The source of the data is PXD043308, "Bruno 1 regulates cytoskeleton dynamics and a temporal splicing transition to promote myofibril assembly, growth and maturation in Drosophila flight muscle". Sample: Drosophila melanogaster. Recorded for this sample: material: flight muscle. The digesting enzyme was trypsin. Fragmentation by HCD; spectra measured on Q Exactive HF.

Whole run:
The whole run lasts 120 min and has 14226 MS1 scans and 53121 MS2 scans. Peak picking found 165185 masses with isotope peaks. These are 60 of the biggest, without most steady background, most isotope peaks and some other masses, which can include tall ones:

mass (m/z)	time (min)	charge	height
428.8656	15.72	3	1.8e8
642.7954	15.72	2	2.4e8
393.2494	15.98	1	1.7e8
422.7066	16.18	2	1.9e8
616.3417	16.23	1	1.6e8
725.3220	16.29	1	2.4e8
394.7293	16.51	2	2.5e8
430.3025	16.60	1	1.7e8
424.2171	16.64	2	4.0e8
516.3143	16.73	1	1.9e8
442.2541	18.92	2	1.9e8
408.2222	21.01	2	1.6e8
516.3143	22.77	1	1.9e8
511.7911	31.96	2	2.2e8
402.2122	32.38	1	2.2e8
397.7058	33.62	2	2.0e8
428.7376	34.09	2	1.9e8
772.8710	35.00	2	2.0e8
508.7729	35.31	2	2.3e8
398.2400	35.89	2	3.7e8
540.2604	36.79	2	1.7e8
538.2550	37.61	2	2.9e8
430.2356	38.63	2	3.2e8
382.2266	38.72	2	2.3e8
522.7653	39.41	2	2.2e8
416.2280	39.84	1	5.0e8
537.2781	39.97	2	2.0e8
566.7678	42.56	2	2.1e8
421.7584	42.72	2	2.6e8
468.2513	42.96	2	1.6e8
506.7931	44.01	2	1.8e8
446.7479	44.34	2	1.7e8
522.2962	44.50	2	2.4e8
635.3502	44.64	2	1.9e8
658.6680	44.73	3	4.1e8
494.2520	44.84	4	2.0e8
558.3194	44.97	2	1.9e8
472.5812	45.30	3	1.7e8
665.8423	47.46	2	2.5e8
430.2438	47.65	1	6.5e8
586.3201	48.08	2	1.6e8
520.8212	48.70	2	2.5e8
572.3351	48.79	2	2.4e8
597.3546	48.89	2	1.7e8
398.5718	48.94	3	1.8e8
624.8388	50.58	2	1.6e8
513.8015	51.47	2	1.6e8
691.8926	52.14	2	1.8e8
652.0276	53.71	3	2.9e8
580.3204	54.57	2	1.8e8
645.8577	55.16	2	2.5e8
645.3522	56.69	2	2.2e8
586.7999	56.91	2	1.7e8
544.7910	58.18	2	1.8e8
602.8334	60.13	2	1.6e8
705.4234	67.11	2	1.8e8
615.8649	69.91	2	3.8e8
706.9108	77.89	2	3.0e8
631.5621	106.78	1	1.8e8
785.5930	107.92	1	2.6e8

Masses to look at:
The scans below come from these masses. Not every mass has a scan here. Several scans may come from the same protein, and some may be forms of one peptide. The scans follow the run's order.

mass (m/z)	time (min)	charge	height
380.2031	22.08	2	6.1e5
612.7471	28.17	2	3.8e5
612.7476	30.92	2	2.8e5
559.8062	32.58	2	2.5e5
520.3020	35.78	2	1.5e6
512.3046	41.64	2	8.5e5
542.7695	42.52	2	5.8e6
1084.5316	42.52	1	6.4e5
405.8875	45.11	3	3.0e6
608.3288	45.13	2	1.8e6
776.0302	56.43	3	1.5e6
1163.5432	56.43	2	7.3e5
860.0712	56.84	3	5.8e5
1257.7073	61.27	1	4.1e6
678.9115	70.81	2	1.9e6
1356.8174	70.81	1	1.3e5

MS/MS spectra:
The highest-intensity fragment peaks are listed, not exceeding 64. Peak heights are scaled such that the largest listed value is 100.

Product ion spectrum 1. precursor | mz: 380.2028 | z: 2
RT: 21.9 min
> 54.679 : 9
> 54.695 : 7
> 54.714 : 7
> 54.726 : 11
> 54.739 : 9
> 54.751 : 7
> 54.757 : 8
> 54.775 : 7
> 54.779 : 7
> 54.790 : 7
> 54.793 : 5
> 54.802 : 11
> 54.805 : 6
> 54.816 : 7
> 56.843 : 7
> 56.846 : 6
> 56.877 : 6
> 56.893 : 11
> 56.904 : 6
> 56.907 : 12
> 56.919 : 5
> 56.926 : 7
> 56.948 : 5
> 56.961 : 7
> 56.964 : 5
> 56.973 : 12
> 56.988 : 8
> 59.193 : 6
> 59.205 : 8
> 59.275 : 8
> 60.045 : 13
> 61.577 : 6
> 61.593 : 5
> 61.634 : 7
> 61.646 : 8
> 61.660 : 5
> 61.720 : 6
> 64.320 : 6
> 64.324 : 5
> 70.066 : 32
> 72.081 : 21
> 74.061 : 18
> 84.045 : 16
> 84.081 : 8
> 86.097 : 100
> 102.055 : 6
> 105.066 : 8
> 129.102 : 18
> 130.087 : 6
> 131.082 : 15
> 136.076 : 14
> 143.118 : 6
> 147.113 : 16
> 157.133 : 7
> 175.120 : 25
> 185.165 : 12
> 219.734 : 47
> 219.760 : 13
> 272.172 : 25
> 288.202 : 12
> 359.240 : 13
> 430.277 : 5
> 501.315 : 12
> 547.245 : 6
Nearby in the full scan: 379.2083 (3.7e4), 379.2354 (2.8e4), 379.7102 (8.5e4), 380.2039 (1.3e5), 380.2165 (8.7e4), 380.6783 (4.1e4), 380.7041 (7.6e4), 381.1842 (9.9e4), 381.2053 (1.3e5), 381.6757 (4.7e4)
Assigned peaks: 84.045 -> Imm-E-H2O, 86.097 -> Imm-L/I, 102.055 -> a1, 175.120 -> y1, 288.202 -> y2, 359.240 -> y3, 430.277 -> y4, 501.315 -> y5
Proposed peptide: EEAAAIR
Est. probability: 0.75
Lower-ranked matches: EEAAALR (prob. 0.10)

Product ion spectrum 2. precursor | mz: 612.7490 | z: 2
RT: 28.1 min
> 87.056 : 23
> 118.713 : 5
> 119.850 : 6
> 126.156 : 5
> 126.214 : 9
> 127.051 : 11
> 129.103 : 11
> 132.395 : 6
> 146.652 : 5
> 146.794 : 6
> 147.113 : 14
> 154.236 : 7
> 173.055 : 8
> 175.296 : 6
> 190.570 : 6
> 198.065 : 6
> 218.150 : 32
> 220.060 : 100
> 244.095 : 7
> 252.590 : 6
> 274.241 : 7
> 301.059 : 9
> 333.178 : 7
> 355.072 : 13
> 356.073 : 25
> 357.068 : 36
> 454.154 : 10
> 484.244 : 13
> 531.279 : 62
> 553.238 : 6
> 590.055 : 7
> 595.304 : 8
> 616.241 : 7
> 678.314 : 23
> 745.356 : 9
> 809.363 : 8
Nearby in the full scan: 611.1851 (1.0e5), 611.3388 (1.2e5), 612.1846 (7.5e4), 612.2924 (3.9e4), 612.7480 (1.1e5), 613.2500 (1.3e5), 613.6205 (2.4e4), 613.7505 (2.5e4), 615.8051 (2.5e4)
Assigned peaks: 87.056 -> Imm-N, 129.103 -> y1-H2O, 147.113 -> y1, 173.055 -> b2, 218.150 -> y2, 333.178 -> y3, 531.279 -> y5, 678.314 -> y6, 745.356 -> y7-CH4SO, 809.363 -> y7
Proposed peptide: GDNEMM(ox)PTDAK
Est. probability: 0.95

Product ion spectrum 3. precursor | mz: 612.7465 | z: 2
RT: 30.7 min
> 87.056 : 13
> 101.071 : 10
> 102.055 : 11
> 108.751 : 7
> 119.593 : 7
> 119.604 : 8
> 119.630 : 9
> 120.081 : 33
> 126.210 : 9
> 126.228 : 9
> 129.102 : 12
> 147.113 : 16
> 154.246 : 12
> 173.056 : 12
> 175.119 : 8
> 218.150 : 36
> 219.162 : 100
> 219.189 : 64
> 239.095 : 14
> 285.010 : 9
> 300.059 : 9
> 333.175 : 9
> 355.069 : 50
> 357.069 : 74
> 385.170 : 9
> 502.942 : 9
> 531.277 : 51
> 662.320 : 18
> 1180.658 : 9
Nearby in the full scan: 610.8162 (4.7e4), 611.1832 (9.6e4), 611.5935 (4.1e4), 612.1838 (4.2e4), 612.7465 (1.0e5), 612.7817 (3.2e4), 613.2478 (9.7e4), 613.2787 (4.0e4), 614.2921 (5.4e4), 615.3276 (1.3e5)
The same precursor as scan 2, but 3 min later. A modification may sit on another residue here, which would move the fragments between the two sites. Shared peaks include that scan's b2, y1, y2, y3 and y5.
Assigned peaks: 87.056 -> Imm-N, 102.055 -> Imm-E, 129.102 -> y1-H2O, 147.113 -> y1, 173.056 -> b2, 218.150 -> y2, 333.175 -> y3, 385.170 -> int PTDA, 531.277 -> y5, 662.320 -> y6
Proposed peptide: GDNEM(ox)MPTDAK
Est. probability: 0.98

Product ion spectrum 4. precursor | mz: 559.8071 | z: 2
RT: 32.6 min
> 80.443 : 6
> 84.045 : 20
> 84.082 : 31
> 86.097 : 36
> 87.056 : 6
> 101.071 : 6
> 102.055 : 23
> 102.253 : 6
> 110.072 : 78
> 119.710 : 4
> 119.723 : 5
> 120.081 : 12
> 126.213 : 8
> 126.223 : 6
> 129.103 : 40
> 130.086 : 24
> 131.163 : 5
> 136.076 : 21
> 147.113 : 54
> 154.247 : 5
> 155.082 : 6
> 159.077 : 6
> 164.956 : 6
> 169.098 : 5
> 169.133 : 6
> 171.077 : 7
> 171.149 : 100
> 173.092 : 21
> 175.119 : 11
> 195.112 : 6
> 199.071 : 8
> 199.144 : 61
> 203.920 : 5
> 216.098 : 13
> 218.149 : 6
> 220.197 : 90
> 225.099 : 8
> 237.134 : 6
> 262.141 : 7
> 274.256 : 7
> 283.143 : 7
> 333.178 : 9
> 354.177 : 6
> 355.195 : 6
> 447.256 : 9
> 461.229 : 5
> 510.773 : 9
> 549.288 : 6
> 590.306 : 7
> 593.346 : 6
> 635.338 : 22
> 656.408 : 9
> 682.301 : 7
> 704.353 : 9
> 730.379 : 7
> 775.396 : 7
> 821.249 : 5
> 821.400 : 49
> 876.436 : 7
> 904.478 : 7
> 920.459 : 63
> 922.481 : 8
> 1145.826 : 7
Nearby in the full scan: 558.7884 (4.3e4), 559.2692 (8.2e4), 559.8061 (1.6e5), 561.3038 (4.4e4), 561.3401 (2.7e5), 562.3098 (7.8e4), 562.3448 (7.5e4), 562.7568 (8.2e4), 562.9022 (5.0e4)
Assigned peaks: 84.045 -> Imm-E-H2O, 84.082 -> Imm-K-NH3, 87.056 -> Imm-N, 102.055 -> Imm-E, 129.103 -> y1-H2O, 130.086 -> y1-NH3, 147.113 -> y1, 171.149 -> a2, 199.144 -> b2, 447.256 -> y4, 635.338 -> y6, 821.400 -> y8
Proposed peptide: VVVGETSSNVK
Est. probability: 0.99

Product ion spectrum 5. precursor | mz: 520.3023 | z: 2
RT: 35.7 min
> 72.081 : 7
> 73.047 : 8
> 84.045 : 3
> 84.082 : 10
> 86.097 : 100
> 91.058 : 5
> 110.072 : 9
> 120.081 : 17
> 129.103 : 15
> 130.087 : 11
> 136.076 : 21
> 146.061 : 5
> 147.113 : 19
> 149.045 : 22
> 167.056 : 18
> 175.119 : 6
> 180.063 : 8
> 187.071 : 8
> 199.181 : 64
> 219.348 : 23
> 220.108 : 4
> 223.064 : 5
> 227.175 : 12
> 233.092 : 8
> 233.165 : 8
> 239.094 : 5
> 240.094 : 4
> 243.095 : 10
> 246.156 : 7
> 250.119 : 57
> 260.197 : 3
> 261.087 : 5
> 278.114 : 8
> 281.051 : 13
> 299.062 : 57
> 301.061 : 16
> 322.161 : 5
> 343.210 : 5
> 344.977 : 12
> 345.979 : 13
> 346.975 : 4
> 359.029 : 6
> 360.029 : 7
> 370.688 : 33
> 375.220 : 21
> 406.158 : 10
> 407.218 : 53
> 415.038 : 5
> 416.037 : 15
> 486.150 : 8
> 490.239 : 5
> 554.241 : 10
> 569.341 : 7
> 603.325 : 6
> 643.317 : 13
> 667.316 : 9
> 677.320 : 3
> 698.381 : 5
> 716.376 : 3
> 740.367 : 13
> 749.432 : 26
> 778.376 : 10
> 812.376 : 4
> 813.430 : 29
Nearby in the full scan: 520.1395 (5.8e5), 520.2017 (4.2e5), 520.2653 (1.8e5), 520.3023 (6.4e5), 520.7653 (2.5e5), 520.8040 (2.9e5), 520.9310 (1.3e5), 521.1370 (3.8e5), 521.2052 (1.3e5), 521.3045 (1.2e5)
Assigned peaks: 84.082 -> Imm-K-NH3, 86.097 -> Imm-L/I, 110.072 -> Imm-H, 129.103 -> y1-H2O, 130.087 -> y1-NH3, 147.113 -> y1, 199.181 -> a2, 227.175 -> b2, 260.197 -> y2, 375.220 -> y7-CH4SO(2+), 407.218 -> y7(2+), 554.241 -> int PM(ox)THA, 569.341 -> y5, 716.376 -> y6, 749.432 -> y7-CH4SO, 813.430 -> y7
Proposed peptide: LIPM(ox)THAIK
Est. probability: 0.99

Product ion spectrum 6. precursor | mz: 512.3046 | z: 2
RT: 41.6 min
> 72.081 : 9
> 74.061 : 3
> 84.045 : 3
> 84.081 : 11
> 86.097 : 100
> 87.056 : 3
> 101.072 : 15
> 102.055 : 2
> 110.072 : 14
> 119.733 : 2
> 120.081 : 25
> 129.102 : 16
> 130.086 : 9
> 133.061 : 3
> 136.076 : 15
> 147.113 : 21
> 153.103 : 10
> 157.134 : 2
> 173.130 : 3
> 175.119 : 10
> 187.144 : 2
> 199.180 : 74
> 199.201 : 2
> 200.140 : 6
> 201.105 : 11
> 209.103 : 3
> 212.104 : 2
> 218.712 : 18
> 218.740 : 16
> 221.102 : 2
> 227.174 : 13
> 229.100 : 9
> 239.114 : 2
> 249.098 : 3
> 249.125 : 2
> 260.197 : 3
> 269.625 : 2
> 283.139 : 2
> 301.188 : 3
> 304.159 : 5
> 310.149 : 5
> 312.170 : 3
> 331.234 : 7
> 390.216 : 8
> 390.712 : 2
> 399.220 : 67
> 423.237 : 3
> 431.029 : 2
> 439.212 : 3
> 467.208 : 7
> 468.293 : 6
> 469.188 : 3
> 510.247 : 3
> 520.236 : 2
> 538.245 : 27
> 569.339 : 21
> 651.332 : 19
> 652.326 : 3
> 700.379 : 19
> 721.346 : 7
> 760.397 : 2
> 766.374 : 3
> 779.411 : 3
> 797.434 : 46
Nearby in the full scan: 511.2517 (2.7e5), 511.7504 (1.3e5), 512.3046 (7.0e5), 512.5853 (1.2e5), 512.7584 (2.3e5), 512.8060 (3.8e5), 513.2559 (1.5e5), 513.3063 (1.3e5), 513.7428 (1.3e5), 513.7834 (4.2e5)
Relative to scan 5, the neutral mass is about 16.00 Da lighter. Recurring here: scan 5's b2, y1, y2 and y5. Shifted by that mass, divided by the ion's charge: scan 5's y6 to 700.379, y7 to 797.434, y7(2+) to 399.220.
Assigned peaks: 74.061 -> Imm-T, 84.081 -> Imm-K-NH3, 86.097 -> Imm-L/I, 110.072 -> Imm-H, 129.102 -> y1-H2O, 130.086 -> y1-NH3, 147.113 -> y1, 199.180 -> a2, 201.105 -> int PM-CO, 209.103 -> int HA, 221.102 -> int TH-H2O, 227.174 -> b2, 229.100 -> int PM, 239.114 -> int TH, 260.197 -> y2, 310.149 -> int THA, 331.234 -> y3, 390.216 -> y7-H2O(2+), 390.712 -> y7-NH3(2+), 399.220 -> y7(2+), 423.237 -> int THAI, 467.208 -> int PMTH, 468.293 -> y4, 538.245 -> int PMTHA, 569.339 -> y5, 651.332 -> int PMTHAI, 700.379 -> y6, 797.434 -> y7
Proposed peptide: LIPMTHAIK
Est. probability: 0.99

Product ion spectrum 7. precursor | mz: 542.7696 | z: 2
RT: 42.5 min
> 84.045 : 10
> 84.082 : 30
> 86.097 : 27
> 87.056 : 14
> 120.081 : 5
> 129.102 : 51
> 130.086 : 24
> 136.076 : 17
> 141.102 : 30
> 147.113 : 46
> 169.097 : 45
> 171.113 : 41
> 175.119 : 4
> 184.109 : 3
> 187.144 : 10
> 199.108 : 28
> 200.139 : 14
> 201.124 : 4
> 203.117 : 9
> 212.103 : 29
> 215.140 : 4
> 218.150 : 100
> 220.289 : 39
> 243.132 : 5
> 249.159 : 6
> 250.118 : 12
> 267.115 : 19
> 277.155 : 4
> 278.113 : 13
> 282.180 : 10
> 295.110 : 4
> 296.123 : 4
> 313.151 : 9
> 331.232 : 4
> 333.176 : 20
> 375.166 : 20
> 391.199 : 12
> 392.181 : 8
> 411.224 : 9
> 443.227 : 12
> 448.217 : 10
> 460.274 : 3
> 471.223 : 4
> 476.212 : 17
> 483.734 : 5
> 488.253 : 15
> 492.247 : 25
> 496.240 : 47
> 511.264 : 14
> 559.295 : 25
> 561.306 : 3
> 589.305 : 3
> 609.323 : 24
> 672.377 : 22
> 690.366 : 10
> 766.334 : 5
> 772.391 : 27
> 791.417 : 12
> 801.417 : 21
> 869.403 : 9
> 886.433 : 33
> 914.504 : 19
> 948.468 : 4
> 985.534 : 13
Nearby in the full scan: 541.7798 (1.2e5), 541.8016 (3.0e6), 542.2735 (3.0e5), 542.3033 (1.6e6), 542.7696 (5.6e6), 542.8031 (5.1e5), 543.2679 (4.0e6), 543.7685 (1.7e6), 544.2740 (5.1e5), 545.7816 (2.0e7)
Assigned peaks: 84.082 -> Imm-K-NH3, 86.097 -> Imm-L/I, 87.056 -> Imm-N, 129.102 -> y1-H2O, 130.086 -> y1-NH3, 136.076 -> Imm-Y, 147.113 -> y1, 171.113 -> a2, 184.109 -> int PN-CO, 199.108 -> b2, 200.139 -> y2-H2O, 201.124 -> y2-NH3, 212.103 -> int PN, 218.150 -> y2, 249.159 -> int YI-CO, 250.118 -> int NY-CO, 277.155 -> int YI, 278.113 -> int NY, 296.123 -> b3-NH3, 313.151 -> b3, 333.176 -> y3, 375.166 -> int PNY, 391.199 -> int NYI, 392.181 -> int IYD, 448.217 -> a4, 476.212 -> b4, 483.734 -> y8-NH3(2+), 488.253 -> int PNYI, 492.247 -> y8(2+), 496.240 -> y4, 561.306 -> a5, 589.305 -> b5, 609.323 -> y5, 772.391 -> y6, 869.403 -> y7-NH3, 886.433 -> y7
Proposed peptide: TPNYIYDAK
Est. probability: 0.99
Likely co-fragmented peptide: M(ox)FTTEEALK, 2+, precursor 543.26. Ions: 295.110 -> b2, 331.232 -> y3, 460.274 -> y4, 690.366 -> y6, 791.417 -> y7

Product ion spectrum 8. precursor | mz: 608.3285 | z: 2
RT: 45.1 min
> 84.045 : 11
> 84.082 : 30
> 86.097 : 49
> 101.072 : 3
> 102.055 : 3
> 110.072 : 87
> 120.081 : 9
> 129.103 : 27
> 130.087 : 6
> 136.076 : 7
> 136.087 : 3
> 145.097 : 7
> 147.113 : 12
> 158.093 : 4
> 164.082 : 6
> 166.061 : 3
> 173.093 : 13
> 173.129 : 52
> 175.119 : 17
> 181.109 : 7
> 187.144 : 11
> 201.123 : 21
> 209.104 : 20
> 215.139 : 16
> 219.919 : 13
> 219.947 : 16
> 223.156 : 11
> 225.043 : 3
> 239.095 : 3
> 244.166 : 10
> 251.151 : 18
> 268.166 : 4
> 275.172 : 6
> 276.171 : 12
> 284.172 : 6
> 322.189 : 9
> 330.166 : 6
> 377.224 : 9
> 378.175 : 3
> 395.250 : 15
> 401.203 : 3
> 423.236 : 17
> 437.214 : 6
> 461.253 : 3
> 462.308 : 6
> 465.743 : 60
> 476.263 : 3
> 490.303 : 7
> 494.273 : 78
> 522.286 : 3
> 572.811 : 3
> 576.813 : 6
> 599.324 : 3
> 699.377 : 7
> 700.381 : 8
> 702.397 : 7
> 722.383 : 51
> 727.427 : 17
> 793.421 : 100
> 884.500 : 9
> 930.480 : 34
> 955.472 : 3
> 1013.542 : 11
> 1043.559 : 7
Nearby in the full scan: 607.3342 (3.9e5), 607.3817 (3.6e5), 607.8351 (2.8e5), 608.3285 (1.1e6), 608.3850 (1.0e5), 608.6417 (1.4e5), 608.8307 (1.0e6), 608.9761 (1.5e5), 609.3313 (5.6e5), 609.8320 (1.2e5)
Assigned peaks: 86.097 -> Imm-L/I, 110.072 -> Imm-H, 136.076 -> Imm-Y, 145.097 -> a2, 158.093 -> y1-NH3, 173.093 -> b2, 175.119 -> y1, 181.109 -> int HA-CO, 187.144 -> int TL-CO, 209.104 -> int HA, 215.139 -> int TL, 223.156 -> int LH-CO, 251.151 -> int LH, 268.166 -> b3-H2O, 322.189 -> int LHA, 378.175 -> y3-NH3, 423.236 -> b4, 437.214 -> int HAID, 465.743 -> y8(2+), 476.263 -> b5-H2O, 494.273 -> b5, 522.286 -> y9(2+), 572.811 -> y10(2+), 599.324 -> p-H2O(2+), 722.383 -> b7, 793.421 -> y7, 930.480 -> y8, 1043.559 -> y9
Proposed peptide: ATLHAIDVGYR
Est. probability: 0.99

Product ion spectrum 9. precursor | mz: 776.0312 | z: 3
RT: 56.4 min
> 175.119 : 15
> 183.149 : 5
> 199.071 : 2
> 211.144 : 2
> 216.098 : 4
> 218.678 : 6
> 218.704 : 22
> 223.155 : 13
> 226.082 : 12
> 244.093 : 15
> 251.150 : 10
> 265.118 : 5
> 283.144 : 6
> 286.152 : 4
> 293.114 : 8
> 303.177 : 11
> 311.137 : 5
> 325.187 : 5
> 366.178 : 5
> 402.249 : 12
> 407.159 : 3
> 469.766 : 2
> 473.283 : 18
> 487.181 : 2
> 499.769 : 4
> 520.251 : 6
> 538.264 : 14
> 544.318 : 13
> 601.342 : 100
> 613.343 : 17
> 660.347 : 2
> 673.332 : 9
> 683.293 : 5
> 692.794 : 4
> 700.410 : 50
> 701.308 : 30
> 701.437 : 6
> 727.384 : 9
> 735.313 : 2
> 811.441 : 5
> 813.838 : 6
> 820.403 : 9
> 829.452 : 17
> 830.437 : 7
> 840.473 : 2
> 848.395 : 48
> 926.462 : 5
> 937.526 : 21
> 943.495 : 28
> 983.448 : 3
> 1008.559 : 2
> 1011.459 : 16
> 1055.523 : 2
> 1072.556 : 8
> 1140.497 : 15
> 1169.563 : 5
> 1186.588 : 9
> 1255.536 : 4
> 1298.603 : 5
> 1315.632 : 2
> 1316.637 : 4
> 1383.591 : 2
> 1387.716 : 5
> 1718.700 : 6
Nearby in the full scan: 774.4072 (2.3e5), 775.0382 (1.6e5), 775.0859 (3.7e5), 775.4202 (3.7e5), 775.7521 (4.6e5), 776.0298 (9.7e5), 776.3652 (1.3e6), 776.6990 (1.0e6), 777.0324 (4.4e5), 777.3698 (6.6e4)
Assigned peaks: 175.119 -> y1, 216.098 -> int EN-CO, 223.155 -> a2, 226.082 -> int EN-H2O, 244.093 -> int EN, 251.150 -> b2, 265.118 -> int YE-CO, 283.144 -> int YF-CO, 286.152 -> y2-NH3, 293.114 -> int YE, 303.177 -> y2, 311.137 -> int YF, 366.178 -> b3, 402.249 -> y3, 407.159 -> int YEN, 473.283 -> y4, 487.181 -> int ENEN, 520.251 -> b5-H2O, 538.264 -> b5, 544.318 -> y5, 601.342 -> y6, 683.293 -> b11-H2O(2+), 700.410 -> y7, 811.441 -> y8-H2O, 813.838 -> b13(2+), 820.403 -> a7, 829.452 -> y8, 848.395 -> b7, 926.462 -> y9-NH3, 943.495 -> y9, 1011.459 -> b8, 1055.523 -> y10-NH3, 1072.556 -> y10, 1140.497 -> b9, 1169.563 -> y11-NH3, 1186.588 -> y11, 1298.603 -> y12-NH3, 1315.632 -> y12, 1383.591 -> b11
Proposed peptide: HIDTAYFYENENEVGAAVQR
Est. probability: 0.99

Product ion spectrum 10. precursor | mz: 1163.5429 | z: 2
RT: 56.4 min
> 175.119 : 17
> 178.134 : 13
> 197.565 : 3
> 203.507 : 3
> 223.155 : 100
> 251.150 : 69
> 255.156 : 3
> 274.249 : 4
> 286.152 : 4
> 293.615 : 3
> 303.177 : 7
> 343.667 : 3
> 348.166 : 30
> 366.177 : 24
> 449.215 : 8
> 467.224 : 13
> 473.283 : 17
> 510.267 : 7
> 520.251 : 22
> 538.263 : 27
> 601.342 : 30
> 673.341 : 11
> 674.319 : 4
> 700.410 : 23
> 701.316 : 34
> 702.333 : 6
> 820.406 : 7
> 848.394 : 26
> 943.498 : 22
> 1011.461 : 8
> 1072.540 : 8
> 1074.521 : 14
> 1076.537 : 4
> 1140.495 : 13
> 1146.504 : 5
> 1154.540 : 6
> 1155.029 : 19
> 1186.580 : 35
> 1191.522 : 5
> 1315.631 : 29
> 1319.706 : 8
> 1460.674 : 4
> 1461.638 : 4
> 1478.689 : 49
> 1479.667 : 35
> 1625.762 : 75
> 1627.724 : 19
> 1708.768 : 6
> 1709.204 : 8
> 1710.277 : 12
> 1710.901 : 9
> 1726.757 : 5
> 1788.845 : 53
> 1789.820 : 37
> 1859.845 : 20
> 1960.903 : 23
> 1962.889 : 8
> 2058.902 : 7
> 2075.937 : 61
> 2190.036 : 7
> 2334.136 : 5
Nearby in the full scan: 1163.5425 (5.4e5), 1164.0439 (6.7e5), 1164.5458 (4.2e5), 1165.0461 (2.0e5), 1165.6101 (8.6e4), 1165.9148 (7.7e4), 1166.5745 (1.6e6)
Same neutral mass as scan 9, in a different charge state and at about the same time. Shared peaks include that scan's y2, y4, y6, y7, y9, y10, y11 and y12.
Assigned peaks: 175.119 -> y1, 223.155 -> a2, 251.150 -> b2, 286.152 -> y2-NH3, 303.177 -> y2, 348.166 -> b3-H2O, 366.177 -> b3, 449.215 -> b4-H2O, 467.224 -> b4, 473.283 -> y4, 510.267 -> a5, 520.251 -> b5-H2O, 538.263 -> b5, 601.342 -> y6, 700.410 -> y7, 701.316 -> b6, 848.394 -> b7, 943.498 -> y9, 1011.461 -> b8, 1072.540 -> y10, 1140.495 -> b9, 1154.540 -> p-H2O(2+), 1155.029 -> p-NH3(2+), 1186.580 -> y11, 1315.631 -> y12, 1460.674 -> y13-H2O, 1478.689 -> y13, 1625.762 -> y14, 1859.845 -> y16, 1960.903 -> y17, 2058.902 -> y18-NH3, 2075.937 -> y18
Proposed peptide: HIDTAYFYENENEVGAAVQR
Est. probability: 0.99

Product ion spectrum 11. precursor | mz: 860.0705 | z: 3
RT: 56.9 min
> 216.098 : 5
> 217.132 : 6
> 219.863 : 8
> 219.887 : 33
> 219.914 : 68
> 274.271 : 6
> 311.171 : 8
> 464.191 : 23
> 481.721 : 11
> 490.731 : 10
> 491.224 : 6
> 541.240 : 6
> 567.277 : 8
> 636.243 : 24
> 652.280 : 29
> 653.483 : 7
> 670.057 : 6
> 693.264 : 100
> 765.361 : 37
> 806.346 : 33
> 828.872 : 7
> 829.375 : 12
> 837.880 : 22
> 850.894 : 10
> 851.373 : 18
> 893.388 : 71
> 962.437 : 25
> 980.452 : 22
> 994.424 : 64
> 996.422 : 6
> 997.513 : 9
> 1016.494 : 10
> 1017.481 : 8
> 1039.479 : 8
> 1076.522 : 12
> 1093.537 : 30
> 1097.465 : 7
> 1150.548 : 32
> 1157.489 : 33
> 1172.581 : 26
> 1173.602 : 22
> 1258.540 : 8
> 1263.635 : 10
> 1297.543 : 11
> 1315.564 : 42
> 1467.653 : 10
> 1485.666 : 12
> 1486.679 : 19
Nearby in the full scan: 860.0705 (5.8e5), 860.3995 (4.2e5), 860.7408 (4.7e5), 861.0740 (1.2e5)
Assigned peaks: 216.098 -> int QS, 464.191 -> y3, 481.721 -> b9-H2O(2+), 490.731 -> b9(2+), 567.277 -> b11-NH3(2+), 636.243 -> y5, 652.280 -> b6, 693.264 -> y6, 765.361 -> b7, 806.346 -> y7, 893.388 -> y8, 962.437 -> b9-H2O, 980.452 -> b9, 994.424 -> y9, 1076.522 -> b10-NH3, 1093.537 -> b10, 1150.548 -> b11, 1157.489 -> y10, 1258.540 -> y11, 1263.635 -> b12, 1297.543 -> y12-H2O, 1315.564 -> y12, 1467.653 -> y14-H2O, 1485.666 -> y14, 1486.679 -> y14 isotope
Proposed peptide: HNNGTQIQSIGLGTYTSLGGDC(cam)ER
Est. probability: 0.99

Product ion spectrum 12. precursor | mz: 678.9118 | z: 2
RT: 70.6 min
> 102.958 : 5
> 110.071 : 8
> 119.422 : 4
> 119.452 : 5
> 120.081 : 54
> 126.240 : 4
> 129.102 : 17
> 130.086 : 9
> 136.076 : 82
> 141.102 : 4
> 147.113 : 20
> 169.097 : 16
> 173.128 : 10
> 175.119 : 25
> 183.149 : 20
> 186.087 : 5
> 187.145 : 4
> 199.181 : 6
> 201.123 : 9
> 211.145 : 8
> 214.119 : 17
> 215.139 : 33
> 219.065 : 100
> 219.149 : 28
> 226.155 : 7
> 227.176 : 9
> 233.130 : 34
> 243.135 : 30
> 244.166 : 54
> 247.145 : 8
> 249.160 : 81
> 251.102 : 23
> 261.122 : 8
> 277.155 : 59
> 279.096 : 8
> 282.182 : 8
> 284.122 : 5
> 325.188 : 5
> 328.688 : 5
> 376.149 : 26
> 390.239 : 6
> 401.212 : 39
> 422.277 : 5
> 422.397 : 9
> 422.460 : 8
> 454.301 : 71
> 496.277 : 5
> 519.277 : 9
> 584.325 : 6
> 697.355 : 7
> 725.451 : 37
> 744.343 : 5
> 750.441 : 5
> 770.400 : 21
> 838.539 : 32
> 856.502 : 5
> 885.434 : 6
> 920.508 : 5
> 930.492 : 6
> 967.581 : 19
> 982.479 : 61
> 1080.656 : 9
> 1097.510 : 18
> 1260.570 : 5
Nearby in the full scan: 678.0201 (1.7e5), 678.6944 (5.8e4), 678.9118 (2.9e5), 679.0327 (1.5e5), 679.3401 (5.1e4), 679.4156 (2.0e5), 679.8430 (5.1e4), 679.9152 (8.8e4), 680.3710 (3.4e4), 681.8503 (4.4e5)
Assigned peaks: 129.102 -> y1-H2O, 130.086 -> y1-NH3, 136.076 -> Imm-Y, 147.113 -> y1, 226.155 -> y2-H2O, 244.166 -> y2, 249.160 -> a2, 277.155 -> b2, 390.239 -> b3, 454.301 -> y4, 519.277 -> b4, 725.451 -> y7, 838.539 -> y8, 967.581 -> y9, 1080.656 -> y10
Proposed peptide: YLIEIGTIPLPK
Est. probability: 0.99

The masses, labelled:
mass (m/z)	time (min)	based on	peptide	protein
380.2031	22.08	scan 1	EEAAAIR (I or L uncertain)	ORF2
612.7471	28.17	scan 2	GDNEMM(ox)PTDAK	Ar3
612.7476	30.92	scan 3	GDNEM(ox)MPTDAK	Ar3
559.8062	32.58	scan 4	VVVGETSSNVK	ORF2
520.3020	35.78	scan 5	LIPM(ox)THAIK	Ar3
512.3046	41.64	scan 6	LIPMTHAIK	Ar3
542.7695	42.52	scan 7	TPNYIYDAK	Ar3
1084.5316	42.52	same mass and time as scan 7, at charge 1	TPNYIYDAK	Ar3
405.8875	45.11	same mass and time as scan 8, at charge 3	ATLHAIDVGYR	Ar3
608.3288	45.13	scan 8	ATLHAIDVGYR	Ar3
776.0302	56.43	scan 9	HIDTAYFYENENEVGAAVQR	Ar3
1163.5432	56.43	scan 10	HIDTAYFYENENEVGAAVQR	Ar3
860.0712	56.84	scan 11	HNNGTQIQSIGLGTYTSLGGDC(cam)ER	Ar3
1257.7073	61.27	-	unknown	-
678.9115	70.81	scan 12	YLIEIGTIPLPK	Ar3
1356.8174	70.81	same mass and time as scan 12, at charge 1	YLIEIGTIPLPK	Ar3

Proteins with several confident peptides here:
- Scans 1 and 4: 2 peptides of Drosophila retrotransposon 412 genome (ORF2, A2NU64). These scans cover residues 163-169 and 242-252 of its 455 residues.
- Scans 2, 3, 5, 6, 7, 8, 9, 10, 11 and 12: 7 peptides of BcDNA.GH10614 (Ar3, Q9Y112). These scans cover residues 10-64, 123-133, 225-233, 252-263 and 298-306 of its 316 residues.